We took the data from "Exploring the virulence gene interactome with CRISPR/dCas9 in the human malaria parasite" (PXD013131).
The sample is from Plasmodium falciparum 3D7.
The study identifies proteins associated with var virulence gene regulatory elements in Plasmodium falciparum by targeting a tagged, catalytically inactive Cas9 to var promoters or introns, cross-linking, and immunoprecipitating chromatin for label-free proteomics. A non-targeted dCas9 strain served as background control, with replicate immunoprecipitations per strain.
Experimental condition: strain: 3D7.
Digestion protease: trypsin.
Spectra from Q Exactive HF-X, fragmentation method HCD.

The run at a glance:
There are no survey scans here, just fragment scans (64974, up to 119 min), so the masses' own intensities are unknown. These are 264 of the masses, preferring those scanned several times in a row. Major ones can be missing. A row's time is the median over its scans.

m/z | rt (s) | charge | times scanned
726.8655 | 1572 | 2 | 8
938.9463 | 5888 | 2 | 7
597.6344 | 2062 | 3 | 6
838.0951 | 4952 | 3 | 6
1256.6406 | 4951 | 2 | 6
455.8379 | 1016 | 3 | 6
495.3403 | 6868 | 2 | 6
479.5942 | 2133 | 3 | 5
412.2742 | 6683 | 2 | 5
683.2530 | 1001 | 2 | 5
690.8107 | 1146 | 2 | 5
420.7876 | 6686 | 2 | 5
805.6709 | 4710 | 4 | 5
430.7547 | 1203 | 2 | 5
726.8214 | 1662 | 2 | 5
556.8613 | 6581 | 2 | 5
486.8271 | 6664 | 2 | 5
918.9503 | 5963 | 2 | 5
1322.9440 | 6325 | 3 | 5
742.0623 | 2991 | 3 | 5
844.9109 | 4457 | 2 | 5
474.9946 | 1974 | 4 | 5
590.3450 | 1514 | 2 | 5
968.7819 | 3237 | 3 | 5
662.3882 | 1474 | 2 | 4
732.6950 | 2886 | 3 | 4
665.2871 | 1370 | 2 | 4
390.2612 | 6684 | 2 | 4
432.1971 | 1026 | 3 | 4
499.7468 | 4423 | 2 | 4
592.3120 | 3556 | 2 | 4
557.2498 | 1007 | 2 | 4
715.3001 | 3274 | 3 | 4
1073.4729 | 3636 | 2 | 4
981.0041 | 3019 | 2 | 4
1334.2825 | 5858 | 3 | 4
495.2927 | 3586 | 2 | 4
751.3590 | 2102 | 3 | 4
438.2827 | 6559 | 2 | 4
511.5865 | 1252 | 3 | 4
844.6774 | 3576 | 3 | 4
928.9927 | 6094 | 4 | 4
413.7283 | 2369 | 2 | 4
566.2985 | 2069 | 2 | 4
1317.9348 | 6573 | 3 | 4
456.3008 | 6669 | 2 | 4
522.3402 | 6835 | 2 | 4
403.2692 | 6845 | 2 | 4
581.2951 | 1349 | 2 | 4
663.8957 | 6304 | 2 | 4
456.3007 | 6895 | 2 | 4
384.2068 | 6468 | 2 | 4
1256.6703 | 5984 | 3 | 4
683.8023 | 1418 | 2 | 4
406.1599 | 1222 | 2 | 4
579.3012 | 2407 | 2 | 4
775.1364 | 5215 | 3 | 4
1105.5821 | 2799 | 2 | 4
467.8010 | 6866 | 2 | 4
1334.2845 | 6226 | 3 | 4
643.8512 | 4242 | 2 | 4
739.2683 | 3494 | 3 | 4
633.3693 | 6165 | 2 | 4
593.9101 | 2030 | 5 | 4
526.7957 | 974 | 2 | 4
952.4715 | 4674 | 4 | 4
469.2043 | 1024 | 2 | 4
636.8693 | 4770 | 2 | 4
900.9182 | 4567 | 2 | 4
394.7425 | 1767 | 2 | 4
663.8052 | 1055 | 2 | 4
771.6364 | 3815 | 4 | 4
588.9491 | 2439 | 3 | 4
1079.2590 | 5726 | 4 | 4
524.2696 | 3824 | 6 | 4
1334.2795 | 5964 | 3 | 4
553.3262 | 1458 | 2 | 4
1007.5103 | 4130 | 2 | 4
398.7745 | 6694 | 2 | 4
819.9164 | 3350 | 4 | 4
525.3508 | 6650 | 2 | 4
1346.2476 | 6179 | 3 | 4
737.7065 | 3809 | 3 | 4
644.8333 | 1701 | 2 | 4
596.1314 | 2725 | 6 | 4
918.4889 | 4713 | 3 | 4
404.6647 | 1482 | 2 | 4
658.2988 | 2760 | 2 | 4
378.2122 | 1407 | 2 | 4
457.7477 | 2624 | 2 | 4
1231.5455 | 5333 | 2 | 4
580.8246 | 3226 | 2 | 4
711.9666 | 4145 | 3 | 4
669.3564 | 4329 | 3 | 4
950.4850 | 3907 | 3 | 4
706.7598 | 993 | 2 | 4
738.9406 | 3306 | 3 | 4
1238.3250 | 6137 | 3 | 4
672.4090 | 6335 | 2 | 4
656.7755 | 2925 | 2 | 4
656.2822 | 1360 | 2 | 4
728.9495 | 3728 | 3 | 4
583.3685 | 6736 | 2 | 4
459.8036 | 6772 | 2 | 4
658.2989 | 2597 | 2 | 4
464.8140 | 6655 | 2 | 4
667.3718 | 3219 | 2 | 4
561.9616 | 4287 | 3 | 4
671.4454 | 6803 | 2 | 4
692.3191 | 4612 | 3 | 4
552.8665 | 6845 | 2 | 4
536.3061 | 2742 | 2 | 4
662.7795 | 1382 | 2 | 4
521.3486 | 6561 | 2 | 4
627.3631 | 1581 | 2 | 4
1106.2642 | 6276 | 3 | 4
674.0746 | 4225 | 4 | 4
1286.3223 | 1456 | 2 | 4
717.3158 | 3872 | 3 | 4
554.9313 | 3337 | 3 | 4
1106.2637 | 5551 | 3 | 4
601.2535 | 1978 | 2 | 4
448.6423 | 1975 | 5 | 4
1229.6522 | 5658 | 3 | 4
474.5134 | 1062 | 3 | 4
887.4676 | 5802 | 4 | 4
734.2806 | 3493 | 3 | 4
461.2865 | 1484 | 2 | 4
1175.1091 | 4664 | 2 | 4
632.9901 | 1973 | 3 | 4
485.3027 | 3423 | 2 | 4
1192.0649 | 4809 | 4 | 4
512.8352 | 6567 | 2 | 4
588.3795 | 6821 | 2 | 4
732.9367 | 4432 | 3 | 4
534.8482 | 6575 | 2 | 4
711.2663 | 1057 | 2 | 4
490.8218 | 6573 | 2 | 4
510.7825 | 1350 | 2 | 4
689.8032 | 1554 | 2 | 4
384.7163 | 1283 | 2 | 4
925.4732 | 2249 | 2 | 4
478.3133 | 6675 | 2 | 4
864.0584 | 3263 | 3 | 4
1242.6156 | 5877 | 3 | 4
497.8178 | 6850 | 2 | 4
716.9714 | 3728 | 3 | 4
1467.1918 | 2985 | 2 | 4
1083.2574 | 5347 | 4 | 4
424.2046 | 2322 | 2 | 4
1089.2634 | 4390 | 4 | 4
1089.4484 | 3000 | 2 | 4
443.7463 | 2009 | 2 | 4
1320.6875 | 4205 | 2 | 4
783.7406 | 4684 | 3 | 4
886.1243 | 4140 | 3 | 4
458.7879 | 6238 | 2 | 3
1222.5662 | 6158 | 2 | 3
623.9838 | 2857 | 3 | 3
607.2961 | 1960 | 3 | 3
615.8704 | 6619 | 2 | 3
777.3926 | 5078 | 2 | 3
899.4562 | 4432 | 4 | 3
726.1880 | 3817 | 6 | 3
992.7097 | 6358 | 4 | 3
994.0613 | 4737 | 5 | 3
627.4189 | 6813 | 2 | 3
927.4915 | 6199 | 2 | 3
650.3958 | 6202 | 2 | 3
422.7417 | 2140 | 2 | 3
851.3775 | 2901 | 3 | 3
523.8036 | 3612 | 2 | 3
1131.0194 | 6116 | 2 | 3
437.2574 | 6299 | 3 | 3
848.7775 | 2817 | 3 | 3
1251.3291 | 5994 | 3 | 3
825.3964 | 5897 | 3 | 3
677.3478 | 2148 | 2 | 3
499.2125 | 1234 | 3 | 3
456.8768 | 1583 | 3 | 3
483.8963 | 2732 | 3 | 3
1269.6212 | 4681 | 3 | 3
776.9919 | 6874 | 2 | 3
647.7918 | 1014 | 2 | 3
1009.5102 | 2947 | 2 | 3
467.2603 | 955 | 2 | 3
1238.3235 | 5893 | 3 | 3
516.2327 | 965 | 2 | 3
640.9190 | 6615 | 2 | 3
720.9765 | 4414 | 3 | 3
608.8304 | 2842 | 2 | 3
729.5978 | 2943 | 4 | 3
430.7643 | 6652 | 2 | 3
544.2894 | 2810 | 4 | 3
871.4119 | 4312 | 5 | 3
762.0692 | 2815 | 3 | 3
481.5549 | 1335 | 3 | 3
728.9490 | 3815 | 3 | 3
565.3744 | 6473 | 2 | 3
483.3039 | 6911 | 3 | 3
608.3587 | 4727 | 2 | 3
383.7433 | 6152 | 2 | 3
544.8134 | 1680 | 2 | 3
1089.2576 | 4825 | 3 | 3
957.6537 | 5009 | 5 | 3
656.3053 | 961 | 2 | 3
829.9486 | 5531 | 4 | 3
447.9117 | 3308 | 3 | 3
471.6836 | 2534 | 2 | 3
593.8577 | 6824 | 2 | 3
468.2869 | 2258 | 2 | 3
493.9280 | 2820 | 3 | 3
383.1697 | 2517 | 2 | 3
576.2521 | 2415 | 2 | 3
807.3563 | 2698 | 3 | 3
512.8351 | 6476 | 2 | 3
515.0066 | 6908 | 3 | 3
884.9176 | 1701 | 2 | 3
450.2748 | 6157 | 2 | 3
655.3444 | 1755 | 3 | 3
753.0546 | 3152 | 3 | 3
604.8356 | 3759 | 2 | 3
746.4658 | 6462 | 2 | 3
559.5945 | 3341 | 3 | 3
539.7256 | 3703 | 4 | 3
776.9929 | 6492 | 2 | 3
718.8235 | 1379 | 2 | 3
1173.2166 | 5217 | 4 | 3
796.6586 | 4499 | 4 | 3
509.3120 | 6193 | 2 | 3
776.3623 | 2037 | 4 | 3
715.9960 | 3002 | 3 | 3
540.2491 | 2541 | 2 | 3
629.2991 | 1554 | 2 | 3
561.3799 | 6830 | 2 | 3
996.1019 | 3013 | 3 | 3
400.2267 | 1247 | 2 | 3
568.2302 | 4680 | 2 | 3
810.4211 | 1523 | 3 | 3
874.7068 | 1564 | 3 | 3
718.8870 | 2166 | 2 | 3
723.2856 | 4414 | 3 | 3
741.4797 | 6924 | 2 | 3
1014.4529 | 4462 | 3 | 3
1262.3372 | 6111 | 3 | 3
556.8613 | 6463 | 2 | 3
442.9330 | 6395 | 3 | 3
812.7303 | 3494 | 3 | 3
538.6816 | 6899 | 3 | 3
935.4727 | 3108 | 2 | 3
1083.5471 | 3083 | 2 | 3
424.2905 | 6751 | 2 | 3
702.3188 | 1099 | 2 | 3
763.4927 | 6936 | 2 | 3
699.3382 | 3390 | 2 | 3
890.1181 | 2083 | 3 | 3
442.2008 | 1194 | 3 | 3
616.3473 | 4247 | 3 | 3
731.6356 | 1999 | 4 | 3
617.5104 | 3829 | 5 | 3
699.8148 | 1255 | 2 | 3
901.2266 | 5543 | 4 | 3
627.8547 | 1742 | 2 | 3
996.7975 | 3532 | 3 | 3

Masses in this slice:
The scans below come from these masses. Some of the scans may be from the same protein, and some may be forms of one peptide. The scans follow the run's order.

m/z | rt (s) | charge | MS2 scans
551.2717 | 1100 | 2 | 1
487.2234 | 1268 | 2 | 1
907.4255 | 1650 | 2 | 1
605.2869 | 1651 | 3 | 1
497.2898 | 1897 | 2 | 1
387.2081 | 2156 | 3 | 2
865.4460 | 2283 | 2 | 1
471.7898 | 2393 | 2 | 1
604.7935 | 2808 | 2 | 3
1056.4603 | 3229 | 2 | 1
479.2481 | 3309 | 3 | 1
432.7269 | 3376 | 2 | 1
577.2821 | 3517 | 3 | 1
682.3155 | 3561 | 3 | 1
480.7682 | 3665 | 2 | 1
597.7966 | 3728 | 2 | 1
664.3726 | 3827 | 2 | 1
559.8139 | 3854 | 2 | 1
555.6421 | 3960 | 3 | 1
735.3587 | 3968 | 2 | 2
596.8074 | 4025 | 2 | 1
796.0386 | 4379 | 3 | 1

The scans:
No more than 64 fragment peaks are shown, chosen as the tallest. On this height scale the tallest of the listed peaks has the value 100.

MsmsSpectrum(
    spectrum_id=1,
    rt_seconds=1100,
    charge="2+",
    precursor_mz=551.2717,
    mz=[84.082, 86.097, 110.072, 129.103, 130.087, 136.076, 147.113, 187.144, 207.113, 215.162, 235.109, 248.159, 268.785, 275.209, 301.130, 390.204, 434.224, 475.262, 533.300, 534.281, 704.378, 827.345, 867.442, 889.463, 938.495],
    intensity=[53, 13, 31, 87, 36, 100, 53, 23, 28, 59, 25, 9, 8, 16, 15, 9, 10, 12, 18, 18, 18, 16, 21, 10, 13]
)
Interpreted peaks:
m/z 147.113: y1
m/z 275.209: y2
m/z 704.378: y5
m/z 867.442: y6
m/z 434.224: y6^2
m/z 235.109: b2
m/z 827.345: b6
m/z 129.103: y1-H2O
m/z 130.087: y1-NH3
m/z 207.113: a2
m/z 301.130: int. YH
m/z 84.082: Imm-K-NH3
m/z 110.072: Imm-H
m/z 136.076: Imm-Y
First choice: YAYHYEKK
Probability: 0.95
From: Heat shock protein 90, putative (PF3D7_1118200, Q8III6)

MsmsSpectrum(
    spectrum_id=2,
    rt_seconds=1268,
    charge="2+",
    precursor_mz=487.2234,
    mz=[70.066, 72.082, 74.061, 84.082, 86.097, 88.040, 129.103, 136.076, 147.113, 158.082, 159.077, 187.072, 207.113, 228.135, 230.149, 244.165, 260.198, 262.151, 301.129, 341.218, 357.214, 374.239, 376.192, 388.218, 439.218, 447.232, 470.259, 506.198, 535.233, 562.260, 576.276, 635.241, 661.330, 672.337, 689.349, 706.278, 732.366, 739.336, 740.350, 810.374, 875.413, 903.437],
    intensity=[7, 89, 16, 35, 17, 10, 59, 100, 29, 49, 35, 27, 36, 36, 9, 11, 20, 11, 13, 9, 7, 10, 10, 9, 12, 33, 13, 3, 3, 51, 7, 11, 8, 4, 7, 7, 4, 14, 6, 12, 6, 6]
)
Relative to scan 1, the neutral mass is about 128.10 Da lighter. Recurring here: scan 1's y1. Moved by the same mass: that scan's y5 to 576.276 (y4 here), y6 to 739.336 (y5 here).
Interpreted peaks:
m/z 147.113: y1
m/z 439.218: y3
m/z 576.276: y4
m/z 739.336: y5
m/z 810.374: y6
m/z 535.233: b4
m/z 129.103: y1-H2O
m/z 207.113: a2
m/z 84.082: Imm-K-NH3
m/z 136.076: Imm-Y
First choice: YAYHYEK
Probability: 0.99
From: Heat shock protein 90, putative (PF3D7_1118200, Q8III6)

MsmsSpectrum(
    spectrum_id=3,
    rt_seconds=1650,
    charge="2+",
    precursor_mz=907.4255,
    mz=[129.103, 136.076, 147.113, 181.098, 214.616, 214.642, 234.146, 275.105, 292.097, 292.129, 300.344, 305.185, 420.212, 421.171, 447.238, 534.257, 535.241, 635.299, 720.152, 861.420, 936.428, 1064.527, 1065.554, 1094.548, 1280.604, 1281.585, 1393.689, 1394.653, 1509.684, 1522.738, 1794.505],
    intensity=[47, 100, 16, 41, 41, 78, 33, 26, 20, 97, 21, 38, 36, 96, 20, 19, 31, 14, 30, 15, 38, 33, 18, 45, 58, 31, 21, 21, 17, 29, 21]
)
Interpreted peaks:
m/z 147.113: y1
m/z 234.146: y2
m/z 305.185: y3
m/z 420.212: y4
m/z 535.241: y5
m/z 936.428: y9
m/z 1064.527: y10
m/z 1280.604: y12
m/z 1393.689: y13
m/z 1522.738: y14
m/z 292.129: b2
m/z 421.171: b3
m/z 534.257: b4
m/z 635.299: b5
m/z 1394.653: b12
m/z 1509.684: b13
m/z 129.103: y1-H2O
m/z 275.105: b2-NH3
m/z 861.420: b7-NH3
m/z 136.076: Imm-Y
First choice: YQEITDKSNTVDDASK
Probability: 0.99
From: Signal peptide peptidase (PF3D7_1457000, Q8IKQ9)

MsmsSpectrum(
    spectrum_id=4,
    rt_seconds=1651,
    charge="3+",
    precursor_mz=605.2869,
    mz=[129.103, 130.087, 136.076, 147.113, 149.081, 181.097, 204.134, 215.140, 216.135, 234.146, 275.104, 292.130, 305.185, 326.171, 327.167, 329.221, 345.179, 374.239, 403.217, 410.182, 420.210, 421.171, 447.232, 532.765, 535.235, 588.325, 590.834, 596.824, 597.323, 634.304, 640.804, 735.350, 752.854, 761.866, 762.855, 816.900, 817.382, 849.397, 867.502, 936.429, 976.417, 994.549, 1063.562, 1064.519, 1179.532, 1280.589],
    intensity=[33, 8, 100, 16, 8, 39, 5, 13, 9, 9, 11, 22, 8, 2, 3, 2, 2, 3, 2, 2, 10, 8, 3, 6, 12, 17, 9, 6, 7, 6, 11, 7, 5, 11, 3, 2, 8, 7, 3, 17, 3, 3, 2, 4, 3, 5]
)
The same neutral mass as scan 3, in a different charge state and at about the same time. The peaks in common include that scan's y1, y2, y3, y4, y5, y9, y10 and y12.
Interpreted peaks:
m/z 147.113: y1
m/z 234.146: y2
m/z 305.185: y3
m/z 420.210: y4
m/z 535.235: y5
m/z 634.304: y6
m/z 735.350: y7
m/z 849.397: y8
m/z 936.429: y9
m/z 1064.519: y10
m/z 532.765: y10^2
m/z 1280.589: y12
m/z 640.804: y12^2
m/z 761.866: y14^2
m/z 292.130: b2
m/z 421.171: b3
m/z 129.103: y1-H2O
m/z 130.087: y1-NH3
m/z 216.135: y2-H2O
m/z 752.854: y14-H2O^2
m/z 816.900: y15-H2O^2
m/z 817.382: y15-NH3^2
m/z 275.104: b2-NH3
m/z 215.140: int. IT
m/z 327.167: int. TDK-H2O
m/z 345.179: int. TDK
m/z 136.076: Imm-Y
First choice: YQEITDKSNTVDDASK
Probability: 0.99
From: Signal peptide peptidase (PF3D7_1457000, Q8IKQ9)

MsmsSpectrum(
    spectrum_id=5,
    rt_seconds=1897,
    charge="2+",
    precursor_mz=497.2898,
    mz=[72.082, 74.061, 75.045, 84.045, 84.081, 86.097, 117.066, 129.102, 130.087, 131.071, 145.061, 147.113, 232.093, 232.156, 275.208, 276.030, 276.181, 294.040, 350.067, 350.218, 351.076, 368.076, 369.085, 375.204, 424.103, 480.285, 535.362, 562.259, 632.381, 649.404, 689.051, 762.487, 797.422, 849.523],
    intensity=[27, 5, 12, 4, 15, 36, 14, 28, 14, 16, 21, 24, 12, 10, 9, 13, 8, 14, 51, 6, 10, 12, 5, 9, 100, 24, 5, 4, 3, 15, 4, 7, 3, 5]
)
Interpreted peaks:
m/z 147.113: y1
m/z 275.208: y2
m/z 535.362: y4
m/z 649.404: y5
m/z 762.487: y6
m/z 849.523: y7
m/z 145.061: b2
m/z 232.093: b3
m/z 129.102: y1-H2O
m/z 130.087: y1-NH3
m/z 632.381: y5-NH3
m/z 117.066: a2
m/z 375.204: int. LNF
m/z 84.081: Imm-K-NH3
m/z 86.097: Imm-L/I
First choice: SGSLNFLKK
Probability: 0.99
From: Heat shock protein 90, putative (PF3D7_1118200, Q8III6)

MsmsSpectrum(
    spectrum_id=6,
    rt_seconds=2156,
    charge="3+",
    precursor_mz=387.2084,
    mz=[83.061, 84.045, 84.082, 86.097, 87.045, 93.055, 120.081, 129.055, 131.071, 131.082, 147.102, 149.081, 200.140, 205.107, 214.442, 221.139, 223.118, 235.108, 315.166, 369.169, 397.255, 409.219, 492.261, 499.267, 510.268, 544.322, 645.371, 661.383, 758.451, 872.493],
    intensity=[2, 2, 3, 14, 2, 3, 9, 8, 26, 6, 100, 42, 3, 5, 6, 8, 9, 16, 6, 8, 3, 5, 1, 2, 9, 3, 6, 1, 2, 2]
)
Interpreted peaks:
m/z 397.255: y3
m/z 544.322: y4
m/z 645.371: y5
m/z 758.451: y6
m/z 872.493: y7
m/z 492.261: y8-H2O^2
m/z 131.082: a2
m/z 84.045: Imm-E-H2O
m/z 84.082: Imm-K-NH3
m/z 86.097: Imm-L/I
m/z 120.081: Imm-F
First choice: ASENITFHIK
Probability: 0.90
From: Heat shock protein 90, putative (PF3D7_1118200, Q8III6)

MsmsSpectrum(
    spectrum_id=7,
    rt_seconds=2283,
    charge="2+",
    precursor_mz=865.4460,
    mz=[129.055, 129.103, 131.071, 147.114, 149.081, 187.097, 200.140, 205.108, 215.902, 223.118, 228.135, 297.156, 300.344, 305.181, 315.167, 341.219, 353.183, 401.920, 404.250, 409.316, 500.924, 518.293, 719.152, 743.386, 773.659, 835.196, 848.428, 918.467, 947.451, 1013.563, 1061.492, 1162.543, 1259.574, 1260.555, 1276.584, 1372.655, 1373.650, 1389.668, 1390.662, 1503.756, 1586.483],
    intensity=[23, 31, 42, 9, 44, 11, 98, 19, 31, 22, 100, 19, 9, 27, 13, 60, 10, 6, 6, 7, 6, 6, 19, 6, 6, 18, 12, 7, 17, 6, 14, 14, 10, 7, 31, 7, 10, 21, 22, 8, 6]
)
Interpreted peaks:
m/z 147.114: y1
m/z 305.181: y3
m/z 404.250: y4
m/z 518.293: y5
m/z 947.451: y9
m/z 1061.492: y10
m/z 1162.543: y11
m/z 1276.584: y12
m/z 1389.668: y13
m/z 228.135: b2
m/z 341.219: b3
m/z 129.103: y1-H2O
m/z 1259.574: y12-NH3
m/z 1372.655: y13-NH3
m/z 200.140: a2
m/z 1373.650: y13-NH3 isotope
m/z 1390.662: y13 isotope
First choice: NIILNTNSNNNNVASK
Probability: 0.99
From: RNA-binding protein, putative (PF3D7_1405900, A0A144A153)

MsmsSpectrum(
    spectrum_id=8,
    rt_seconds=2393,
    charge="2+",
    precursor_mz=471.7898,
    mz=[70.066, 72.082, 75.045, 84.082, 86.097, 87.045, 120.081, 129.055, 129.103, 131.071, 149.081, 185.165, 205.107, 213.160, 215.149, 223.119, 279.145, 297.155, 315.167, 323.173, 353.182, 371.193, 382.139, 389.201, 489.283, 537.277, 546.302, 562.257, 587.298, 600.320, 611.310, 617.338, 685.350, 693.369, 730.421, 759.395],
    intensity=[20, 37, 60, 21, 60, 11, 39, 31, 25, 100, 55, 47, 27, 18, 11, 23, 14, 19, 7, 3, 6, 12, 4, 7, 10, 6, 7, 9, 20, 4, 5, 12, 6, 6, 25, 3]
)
Interpreted peaks:
m/z 489.283: y4
m/z 617.338: y5
m/z 730.421: y6
m/z 213.160: b2
m/z 600.320: y5-NH3
m/z 185.165: a2
m/z 297.155: int. NLS-H2O
m/z 315.167: int. NLS
m/z 72.082: Imm-V
m/z 86.097: Imm-L/I
First choice: VILQNLSR
Probability: 0.90
From: RNA-binding protein, putative (PF3D7_1405900, A0A144A153)

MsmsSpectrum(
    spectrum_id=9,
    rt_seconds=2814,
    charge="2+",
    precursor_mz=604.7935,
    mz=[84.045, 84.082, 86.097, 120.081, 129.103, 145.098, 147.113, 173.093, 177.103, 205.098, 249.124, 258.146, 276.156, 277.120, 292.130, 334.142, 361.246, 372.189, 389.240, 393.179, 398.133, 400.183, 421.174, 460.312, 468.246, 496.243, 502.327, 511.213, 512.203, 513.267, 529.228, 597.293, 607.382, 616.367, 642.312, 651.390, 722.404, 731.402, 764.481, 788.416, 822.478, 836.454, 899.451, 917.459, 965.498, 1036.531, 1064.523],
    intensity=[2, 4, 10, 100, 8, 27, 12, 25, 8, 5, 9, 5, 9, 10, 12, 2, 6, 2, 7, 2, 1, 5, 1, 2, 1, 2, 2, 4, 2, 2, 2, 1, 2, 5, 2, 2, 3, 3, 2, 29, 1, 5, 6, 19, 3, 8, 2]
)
Interpreted peaks:
m/z 147.113: y1
m/z 276.156: y2
m/z 389.240: y3
m/z 788.416: y7
m/z 917.459: y8
m/z 292.130: b3
m/z 421.174: b4
m/z 129.103: y1-H2O
m/z 258.146: y2-H2O
m/z 899.451: y8-H2O
m/z 393.179: a4
m/z 400.183: int. NSPT
m/z 84.045: Imm-E-H2O
m/z 84.082: Imm-K-NH3
m/z 86.097: Imm-L/I
m/z 120.081: Imm-F
First choice: FSGENSPTLEK
Probability: 0.95
From: Erythrocyte membrane protein 1 (var4, A0A0F6P8I7)

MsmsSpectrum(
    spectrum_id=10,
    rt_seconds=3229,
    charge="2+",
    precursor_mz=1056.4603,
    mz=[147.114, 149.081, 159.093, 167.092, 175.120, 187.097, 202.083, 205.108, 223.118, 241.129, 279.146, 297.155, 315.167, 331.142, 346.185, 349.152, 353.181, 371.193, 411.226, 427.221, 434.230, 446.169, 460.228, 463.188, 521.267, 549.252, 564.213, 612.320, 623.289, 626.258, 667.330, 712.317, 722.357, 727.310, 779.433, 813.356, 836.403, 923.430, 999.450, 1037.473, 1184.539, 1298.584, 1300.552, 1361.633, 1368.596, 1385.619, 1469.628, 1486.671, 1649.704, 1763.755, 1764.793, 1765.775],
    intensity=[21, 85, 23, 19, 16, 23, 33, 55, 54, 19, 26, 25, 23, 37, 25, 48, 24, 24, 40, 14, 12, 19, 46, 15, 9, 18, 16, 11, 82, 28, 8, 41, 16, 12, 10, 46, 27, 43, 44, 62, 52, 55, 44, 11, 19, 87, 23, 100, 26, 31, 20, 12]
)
Interpreted peaks:
m/z 175.120: y1
m/z 346.185: y3
m/z 460.228: y4
m/z 623.289: y5
m/z 722.357: y6
m/z 836.403: y7
m/z 923.430: y8
m/z 1037.473: y9
m/z 1184.539: y10
m/z 1298.584: y11
m/z 1385.619: y12
m/z 1486.671: y13
m/z 1649.704: y14
m/z 1763.755: y15
m/z 999.450: y17^2
m/z 202.083: b2
m/z 349.152: b3
m/z 463.188: b4
m/z 626.258: b5
m/z 727.310: b6
m/z 1368.596: y12-NH3
m/z 1469.628: y13-NH3
m/z 331.142: b3-H2O
m/z 446.169: b4-NH3
First choice: NSFNYTSNFNSNVYNGNR
Probability: 0.99
From: Uncharacterized protein (PF3D7_1036900, A0A143ZYL5)

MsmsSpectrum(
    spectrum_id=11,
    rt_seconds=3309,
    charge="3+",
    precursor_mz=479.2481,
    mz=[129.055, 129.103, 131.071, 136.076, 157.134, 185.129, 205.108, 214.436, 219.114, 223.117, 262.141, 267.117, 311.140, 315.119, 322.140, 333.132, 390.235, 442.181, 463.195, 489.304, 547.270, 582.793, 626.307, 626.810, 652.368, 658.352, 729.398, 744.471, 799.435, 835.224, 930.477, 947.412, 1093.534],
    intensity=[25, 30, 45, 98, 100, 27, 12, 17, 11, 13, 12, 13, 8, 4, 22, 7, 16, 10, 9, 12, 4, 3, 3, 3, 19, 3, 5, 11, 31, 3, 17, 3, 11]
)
Interpreted peaks:
m/z 262.141: y2
m/z 390.235: y3
m/z 489.304: y4
m/z 652.368: y5
m/z 799.435: y6
m/z 930.477: y7
m/z 1093.534: y8
m/z 547.270: y8^2
m/z 582.793: y9^2
m/z 626.307: y10^2
m/z 185.129: b2
m/z 129.103: y1-H2O
m/z 157.134: a2
m/z 311.140: int. FY
m/z 322.140: int. SAY
m/z 442.181: int. YMF
m/z 136.076: Imm-Y
m/z 626.810: y10^2 isotope
First choice: ALSAYMFYVKDK
Probability: 0.99
From: High mobility group protein B2 (PF3D7_0817900, Q8IB14)

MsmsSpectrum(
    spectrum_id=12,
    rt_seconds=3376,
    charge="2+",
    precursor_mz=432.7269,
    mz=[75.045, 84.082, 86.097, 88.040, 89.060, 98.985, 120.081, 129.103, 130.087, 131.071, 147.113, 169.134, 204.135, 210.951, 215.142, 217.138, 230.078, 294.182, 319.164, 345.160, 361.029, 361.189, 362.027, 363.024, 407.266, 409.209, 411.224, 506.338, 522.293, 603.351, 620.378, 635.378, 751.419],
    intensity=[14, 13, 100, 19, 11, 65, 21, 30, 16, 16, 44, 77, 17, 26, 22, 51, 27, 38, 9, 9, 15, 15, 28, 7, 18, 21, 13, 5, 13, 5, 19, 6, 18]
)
Interpreted peaks:
m/z 147.113: y1
m/z 294.182: y2
m/z 409.209: y3
m/z 522.293: y4
m/z 635.378: y5
m/z 230.078: b2
m/z 129.103: y1-H2O
m/z 130.087: y1-NH3
m/z 88.040: a1
m/z 84.082: Imm-K-NH3
m/z 86.097: Imm-L/I
m/z 120.081: Imm-F
First choice: DNLIDFK
Probability: 0.99
From: Uncharacterized protein (PF3D7_1445700, Q8IL16)

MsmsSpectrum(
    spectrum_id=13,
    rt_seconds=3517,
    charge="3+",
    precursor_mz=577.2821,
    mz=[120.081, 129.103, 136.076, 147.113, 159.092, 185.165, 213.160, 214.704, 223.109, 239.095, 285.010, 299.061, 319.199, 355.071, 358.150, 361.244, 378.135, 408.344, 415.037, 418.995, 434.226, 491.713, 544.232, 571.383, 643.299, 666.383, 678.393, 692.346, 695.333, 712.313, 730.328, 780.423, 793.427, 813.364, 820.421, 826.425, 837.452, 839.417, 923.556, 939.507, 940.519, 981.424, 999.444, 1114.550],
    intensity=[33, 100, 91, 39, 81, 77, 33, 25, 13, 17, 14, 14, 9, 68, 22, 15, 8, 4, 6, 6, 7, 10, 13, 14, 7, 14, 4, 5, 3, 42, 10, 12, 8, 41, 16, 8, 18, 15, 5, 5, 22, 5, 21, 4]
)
Interpreted peaks:
m/z 147.113: y1
m/z 361.244: y3
m/z 666.383: y6
m/z 780.423: y7
m/z 837.452: y8
m/z 358.150: b3
m/z 544.232: b4
m/z 643.299: b5
m/z 730.328: b6
m/z 129.103: y1-H2O
m/z 820.421: y8-NH3
m/z 712.313: b6-H2O
m/z 120.081: Imm-F
m/z 136.076: Imm-Y
m/z 159.092: Imm-W
First choice: GYHWVSYGNGTFTLK
Probability: 0.99
From: Heat shock protein 90, putative (PF3D7_1118200, Q8III6)

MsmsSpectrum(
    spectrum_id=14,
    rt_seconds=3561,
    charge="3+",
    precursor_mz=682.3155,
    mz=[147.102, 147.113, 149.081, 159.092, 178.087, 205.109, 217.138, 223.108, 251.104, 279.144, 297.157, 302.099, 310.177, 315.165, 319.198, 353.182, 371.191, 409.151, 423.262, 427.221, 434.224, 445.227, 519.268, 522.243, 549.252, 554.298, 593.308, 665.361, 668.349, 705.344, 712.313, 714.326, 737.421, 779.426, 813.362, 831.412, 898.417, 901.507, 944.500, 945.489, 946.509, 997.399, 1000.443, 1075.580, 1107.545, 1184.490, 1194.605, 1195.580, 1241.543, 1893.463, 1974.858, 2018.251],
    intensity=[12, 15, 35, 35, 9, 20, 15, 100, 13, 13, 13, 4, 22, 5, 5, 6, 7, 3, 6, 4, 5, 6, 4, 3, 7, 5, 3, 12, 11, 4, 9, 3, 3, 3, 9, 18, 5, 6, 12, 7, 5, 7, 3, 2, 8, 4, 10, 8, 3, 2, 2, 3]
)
Interpreted peaks:
m/z 147.113: y1
m/z 310.177: y2
m/z 423.262: y3
m/z 554.298: y4
m/z 668.349: y5
m/z 831.412: y6
m/z 944.500: y7
m/z 1107.545: y8
m/z 1194.605: y9
m/z 251.104: b2
m/z 223.108: a2
m/z 522.243: int. LYNM
First choice: SYNEDNKSYLYNMLYK
Probability: 0.99
From: Heat shock protein 90, putative (PF3D7_1118200, Q8III6)

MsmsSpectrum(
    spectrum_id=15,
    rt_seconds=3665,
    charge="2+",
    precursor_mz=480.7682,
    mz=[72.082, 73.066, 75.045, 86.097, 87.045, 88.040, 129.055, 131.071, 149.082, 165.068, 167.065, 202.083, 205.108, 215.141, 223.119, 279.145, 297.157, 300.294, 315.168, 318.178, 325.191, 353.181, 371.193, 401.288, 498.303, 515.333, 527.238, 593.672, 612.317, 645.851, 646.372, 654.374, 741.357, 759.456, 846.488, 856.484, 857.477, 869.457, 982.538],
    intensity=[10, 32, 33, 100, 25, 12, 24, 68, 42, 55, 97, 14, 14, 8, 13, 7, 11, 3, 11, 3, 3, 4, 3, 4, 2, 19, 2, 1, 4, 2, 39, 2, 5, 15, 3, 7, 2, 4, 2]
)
Interpreted peaks:
m/z 401.288: y3
m/z 515.333: y4
m/z 646.372: y5
m/z 759.456: y6
m/z 846.488: y7
m/z 202.083: b2
m/z 315.168: b3
m/z 498.303: y4-NH3
m/z 297.157: b3-H2O
m/z 86.097: Imm-L/I
First choice: NSLMNLLR
Probability: 0.99
From: Heat shock protein 90, putative (PF3D7_1118200, Q8III6)
Probable co-eluting peptide: IQTLIKEFFNGK/3 at m/z 479.94, with y3 318.178, y5 612.317, y6 741.357, y7 869.457, y8 982.538

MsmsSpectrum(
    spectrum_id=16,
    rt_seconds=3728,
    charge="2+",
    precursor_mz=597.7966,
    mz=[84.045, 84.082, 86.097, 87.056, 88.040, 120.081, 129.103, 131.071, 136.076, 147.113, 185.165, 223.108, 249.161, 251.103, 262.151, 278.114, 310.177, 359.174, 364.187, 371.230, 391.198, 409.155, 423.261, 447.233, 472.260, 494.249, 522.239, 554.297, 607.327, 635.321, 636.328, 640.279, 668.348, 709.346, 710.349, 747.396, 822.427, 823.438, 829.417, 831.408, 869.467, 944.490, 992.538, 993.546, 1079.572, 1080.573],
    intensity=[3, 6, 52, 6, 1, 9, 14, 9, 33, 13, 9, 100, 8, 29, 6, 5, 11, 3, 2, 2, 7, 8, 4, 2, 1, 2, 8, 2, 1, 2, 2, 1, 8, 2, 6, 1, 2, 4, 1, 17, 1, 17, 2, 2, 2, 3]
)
Compared with scan 14, the neutral mass is about 850.35 Da lighter. Recurring here: scan 14's b2, y1, y2, y3, y4, y5, y6 and y7.
Interpreted peaks:
m/z 147.113: y1
m/z 310.177: y2
m/z 423.261: y3
m/z 554.297: y4
m/z 668.348: y5
m/z 831.408: y6
m/z 944.490: y7
m/z 251.103: b2
m/z 364.187: b3
m/z 129.103: y1-H2O
m/z 223.108: a2
m/z 278.114: int. YN
m/z 359.174: int. NML
m/z 391.198: int. LYN
m/z 409.155: int. YNM
m/z 522.239: int. LYNM
m/z 84.082: Imm-K-NH3
m/z 86.097: Imm-L/I
m/z 87.056: Imm-N
m/z 136.076: Imm-Y
First choice: SYLYNMLYK
Probability: 0.99
From: Heat shock protein 90, putative (PF3D7_1118200, Q8III6)

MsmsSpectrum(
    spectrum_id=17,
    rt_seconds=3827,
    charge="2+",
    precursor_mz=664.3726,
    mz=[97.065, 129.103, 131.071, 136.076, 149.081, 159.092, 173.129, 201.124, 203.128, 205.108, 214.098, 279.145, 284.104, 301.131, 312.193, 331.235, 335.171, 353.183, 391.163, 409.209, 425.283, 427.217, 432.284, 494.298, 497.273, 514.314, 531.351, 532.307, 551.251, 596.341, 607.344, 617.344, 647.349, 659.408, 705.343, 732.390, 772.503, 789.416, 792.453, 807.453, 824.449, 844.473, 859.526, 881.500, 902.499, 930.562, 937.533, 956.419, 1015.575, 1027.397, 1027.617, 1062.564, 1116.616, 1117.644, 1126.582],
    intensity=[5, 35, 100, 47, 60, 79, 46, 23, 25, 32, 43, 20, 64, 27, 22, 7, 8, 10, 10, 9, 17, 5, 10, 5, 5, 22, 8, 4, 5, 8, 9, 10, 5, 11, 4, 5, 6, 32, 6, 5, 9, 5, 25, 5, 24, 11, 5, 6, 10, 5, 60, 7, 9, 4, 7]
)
Interpreted peaks:
m/z 331.235: y3
m/z 432.284: y4
m/z 531.351: y5
m/z 659.408: y6
m/z 772.503: y7
m/z 859.526: y8
m/z 930.562: y9
m/z 1027.617: y10
m/z 514.314: y10^2
m/z 301.131: b2
m/z 129.103: y1-H2O
m/z 201.124: y2-NH3
m/z 284.104: b2-NH3
m/z 497.273: int. PASIQ
m/z 596.341: int. PASIQV
m/z 159.092: Imm-W
First choice: WNPASIQVTLAK
Probability: 0.99
From: Tubulin gamma chain (PF3D7_0803700, Q8IAN7)

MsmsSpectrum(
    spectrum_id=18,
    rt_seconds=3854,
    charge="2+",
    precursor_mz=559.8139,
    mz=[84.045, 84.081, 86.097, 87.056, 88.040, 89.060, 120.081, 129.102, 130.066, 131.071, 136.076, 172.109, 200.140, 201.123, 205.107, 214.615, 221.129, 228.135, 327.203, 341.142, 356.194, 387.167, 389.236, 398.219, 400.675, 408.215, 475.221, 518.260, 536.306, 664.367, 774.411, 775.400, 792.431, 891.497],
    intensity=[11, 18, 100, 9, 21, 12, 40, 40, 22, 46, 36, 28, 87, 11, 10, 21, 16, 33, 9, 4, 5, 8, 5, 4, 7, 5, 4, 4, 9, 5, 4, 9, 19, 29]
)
Interpreted peaks:
m/z 389.236: y3
m/z 536.306: y4
m/z 664.367: y5
m/z 792.431: y6
m/z 891.497: y7
m/z 228.135: b2
m/z 327.203: b3
m/z 129.102: y1-H2O
m/z 774.411: y6-H2O
m/z 775.400: y6-NH3
m/z 87.056: a1
m/z 200.140: a2
m/z 356.194: int. VQQ
m/z 518.260: int. QFLE
m/z 84.045: Imm-E-H2O
m/z 84.081: Imm-K-NH3
m/z 86.097: Imm-L/I
m/z 120.081: Imm-F
First choice: NLVQQFLEK
Probability: 0.99
From: Uncharacterized protein (PF3D7_1025900, A0A143ZYA5)

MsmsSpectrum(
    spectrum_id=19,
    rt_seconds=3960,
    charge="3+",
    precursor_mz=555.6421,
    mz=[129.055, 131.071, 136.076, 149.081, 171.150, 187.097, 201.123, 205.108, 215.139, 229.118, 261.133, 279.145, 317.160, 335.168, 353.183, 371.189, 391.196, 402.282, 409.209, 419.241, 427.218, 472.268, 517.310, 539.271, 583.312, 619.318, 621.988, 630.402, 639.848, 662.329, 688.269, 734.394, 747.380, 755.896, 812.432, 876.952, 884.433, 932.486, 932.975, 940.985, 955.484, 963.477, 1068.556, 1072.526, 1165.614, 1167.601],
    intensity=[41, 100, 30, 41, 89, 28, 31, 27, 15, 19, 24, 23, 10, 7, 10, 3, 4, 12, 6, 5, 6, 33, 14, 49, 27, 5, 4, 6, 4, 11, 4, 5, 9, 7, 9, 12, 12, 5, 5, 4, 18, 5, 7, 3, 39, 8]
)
Interpreted peaks:
m/z 955.484: y7
m/z 1068.556: y8
m/z 1165.614: y9
m/z 583.312: y9^2
m/z 639.848: y10^2
m/z 171.150: a2
First choice: VVSTLPITHQDWLR
Probability: 0.70
Also possible: none of these (0.30)

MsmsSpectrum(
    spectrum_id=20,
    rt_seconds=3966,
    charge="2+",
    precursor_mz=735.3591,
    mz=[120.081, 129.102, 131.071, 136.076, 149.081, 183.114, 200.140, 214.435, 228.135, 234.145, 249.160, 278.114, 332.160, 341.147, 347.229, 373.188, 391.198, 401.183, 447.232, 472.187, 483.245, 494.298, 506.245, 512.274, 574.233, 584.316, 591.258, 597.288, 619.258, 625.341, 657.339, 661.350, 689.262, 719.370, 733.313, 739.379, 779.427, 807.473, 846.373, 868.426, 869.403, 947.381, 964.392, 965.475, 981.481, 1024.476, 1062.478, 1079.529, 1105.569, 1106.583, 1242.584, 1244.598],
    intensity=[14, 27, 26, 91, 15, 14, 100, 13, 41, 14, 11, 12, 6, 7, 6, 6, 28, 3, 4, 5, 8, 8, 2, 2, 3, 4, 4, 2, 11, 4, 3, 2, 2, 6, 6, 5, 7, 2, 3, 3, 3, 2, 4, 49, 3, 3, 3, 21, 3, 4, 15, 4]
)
Interpreted peaks:
m/z 234.145: y2
m/z 347.229: y3
m/z 494.298: y4
m/z 625.341: y5
m/z 739.379: y6
m/z 868.426: y7
m/z 965.475: y8
m/z 483.245: y8^2
m/z 1079.529: y9
m/z 1242.584: y10
m/z 228.135: b2
m/z 391.198: b3
m/z 129.102: y1-H2O
m/z 373.188: b3-H2O
m/z 200.140: a2
m/z 278.114: int. YN
m/z 341.147: int. NPE
m/z 472.187: int. PENM
m/z 506.245: int. NMFI
m/z 619.258: int. PENMF
m/z 120.081: Imm-F
m/z 136.076: Imm-Y
First choice: NLYNPENMFISK
Probability: 0.99
From: Tubulin gamma chain (PF3D7_0803700, Q8IAN7)

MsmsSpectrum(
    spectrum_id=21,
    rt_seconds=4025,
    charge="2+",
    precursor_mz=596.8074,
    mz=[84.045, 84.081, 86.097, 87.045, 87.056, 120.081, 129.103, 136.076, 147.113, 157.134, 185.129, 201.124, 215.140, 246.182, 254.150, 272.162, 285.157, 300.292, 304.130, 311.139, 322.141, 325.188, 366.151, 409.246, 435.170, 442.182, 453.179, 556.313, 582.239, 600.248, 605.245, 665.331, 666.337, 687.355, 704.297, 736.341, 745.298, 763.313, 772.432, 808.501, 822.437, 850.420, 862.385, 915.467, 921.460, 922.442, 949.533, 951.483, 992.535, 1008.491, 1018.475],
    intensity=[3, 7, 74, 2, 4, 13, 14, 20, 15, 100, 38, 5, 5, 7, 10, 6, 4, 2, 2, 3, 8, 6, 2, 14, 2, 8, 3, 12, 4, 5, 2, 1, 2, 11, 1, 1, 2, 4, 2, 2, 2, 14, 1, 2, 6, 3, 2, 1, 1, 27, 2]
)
Compared with scan 11, this peptide measures about 243.12 Da lighter. Shared peaks include that scan's b2. Moved by the same mass: that scan's y3 to 147.113 (y1 here), y4 to 246.182 (y2 here), y5 to 409.246 (y3 here), y6 to 556.313 (y4 here), y7 to 687.355 (y5 here).
Interpreted peaks:
m/z 147.113: y1
m/z 246.182: y2
m/z 409.246: y3
m/z 556.313: y4
m/z 687.355: y5
m/z 850.420: y6
m/z 921.460: y7
m/z 1008.491: y8
m/z 185.129: b2
m/z 272.162: b3
m/z 129.103: y1-H2O
m/z 254.150: b3-H2O
m/z 325.188: b4-H2O
m/z 157.134: a2
m/z 201.124: int. LS
m/z 304.130: int. SAY-H2O
m/z 311.139: int. FY
m/z 322.141: int. SAY
m/z 366.151: int. AYM
m/z 442.182: int. YMF
m/z 453.179: int. SAYM
m/z 605.245: int. YMFY
m/z 84.081: Imm-K-NH3
m/z 86.097: Imm-L/I
m/z 120.081: Imm-F
m/z 136.076: Imm-Y
First choice: ALSAYMFYVK
Probability: 0.99
From: High mobility group protein B2 (PF3D7_0817900, Q8IB14)

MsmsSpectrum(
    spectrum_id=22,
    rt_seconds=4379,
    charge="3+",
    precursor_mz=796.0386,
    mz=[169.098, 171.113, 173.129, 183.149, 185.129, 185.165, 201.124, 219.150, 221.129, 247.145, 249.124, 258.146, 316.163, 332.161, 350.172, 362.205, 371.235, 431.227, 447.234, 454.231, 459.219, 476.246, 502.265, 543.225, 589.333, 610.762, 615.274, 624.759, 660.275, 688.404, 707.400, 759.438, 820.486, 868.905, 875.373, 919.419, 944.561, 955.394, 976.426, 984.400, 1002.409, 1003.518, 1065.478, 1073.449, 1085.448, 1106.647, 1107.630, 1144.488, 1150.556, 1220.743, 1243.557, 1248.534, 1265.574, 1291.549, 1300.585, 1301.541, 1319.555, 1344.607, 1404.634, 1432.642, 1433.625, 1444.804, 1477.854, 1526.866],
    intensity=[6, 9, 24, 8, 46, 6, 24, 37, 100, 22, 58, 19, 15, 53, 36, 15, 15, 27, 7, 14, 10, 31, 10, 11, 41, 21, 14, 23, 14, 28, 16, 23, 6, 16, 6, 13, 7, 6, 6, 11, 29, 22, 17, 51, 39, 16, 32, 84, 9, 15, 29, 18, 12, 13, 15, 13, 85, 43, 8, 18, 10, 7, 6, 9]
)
Interpreted peaks:
m/z 362.205: y3
m/z 476.246: y4
m/z 589.333: y5
m/z 688.404: y6
m/z 759.438: y7
m/z 1003.518: y9
m/z 502.265: y9^2
m/z 1150.556: y10
m/z 247.145: b2
m/z 459.219: y4-NH3
m/z 316.163: b3-H2O
m/z 219.150: a2
First choice: FVSIDTSQNEDFDEAVLNTNK
Probability: 0.90
From: Heat shock protein 90, putative (PF3D7_1118200, Q8III6)

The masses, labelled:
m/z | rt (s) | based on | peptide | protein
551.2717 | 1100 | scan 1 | YAYHYEKK | Heat shock protein 90, putative (Q8III6)
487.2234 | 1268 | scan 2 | YAYHYEK | Heat shock protein 90, putative (Q8III6)
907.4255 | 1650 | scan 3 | YQEITDKSNTVDDASK | Signal peptide peptidase (Q8IKQ9)
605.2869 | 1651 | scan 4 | YQEITDKSNTVDDASK | Signal peptide peptidase (Q8IKQ9)
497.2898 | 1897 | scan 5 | SGSLNFLKK | Heat shock protein 90, putative (Q8III6)
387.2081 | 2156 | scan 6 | ASENITFHIK | Heat shock protein 90, putative (Q8III6)
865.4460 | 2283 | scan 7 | NIILNTNSNNNNVASK | RNA-binding protein, putative (A0A144A153)
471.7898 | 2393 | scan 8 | VILQNLSR | RNA-binding protein, putative (A0A144A153)
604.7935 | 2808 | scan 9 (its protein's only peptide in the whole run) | FSGENSPTLEK | var4 (rests on one peptide)
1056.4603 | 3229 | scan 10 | NSFNYTSNFNSNVYNGNR | Uncharacterized protein (A0A143ZYL5)
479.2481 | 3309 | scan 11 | ALSAYMFYVKDK | High mobility group protein B2 (Q8IB14)
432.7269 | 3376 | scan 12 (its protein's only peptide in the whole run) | DNLIDFK | Uncharacterized protein (Q8IL16) (rests on one peptide)
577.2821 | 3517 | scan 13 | GYHWVSYGNGTFTLK | Heat shock protein 90, putative (Q8III6)
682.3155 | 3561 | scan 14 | SYNEDNKSYLYNMLYK | Heat shock protein 90, putative (Q8III6)
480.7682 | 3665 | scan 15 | NSLMNLLR | Heat shock protein 90, putative (Q8III6)
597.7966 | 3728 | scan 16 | SYLYNMLYK | Heat shock protein 90, putative (Q8III6)
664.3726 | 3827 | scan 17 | WNPASIQVTLAK | Tubulin gamma chain (Q8IAN7)
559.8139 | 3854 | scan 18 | NLVQQFLEK | Uncharacterized protein (A0A143ZYA5)
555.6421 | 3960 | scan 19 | VVSTLPITHQDWLR (uncertain) | -
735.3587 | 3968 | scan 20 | NLYNPENMFISK | Tubulin gamma chain (Q8IAN7)
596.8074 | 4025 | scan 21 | ALSAYMFYVK | High mobility group protein B2 (Q8IB14)
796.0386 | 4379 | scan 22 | FVSIDTSQNEDFDEAVLNTNK | Heat shock protein 90, putative (Q8III6)

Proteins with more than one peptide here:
- Scans 1, 2, 5, 6, 13, 14, 15, 16 and 22: 9 peptides of Heat shock protein 90, putative (PF3D7_1118200, Q8III6). These scans cover residues 123-132, 166-174, 250-264, 481-496, 626-633, 709-729 and 878-885 of its 930 residues.
- Scans 7 and 8: 2 peptides of RNA-binding protein, putative (PF3D7_1405900, A0A144A153). These scans cover residues 320-327 and 871-886 of its 1109 residues.
- Scans 11 and 21: 2 peptides of High mobility group protein B2 (PF3D7_0817900, Q8IB14). These scans cover residues 27-38 of its 99 residues.
- Scans 17 and 20: 2 peptides of Tubulin gamma chain (PF3D7_0803700, Q8IAN7). These scans cover residues 84-95 and 349-360 of its 452 residues.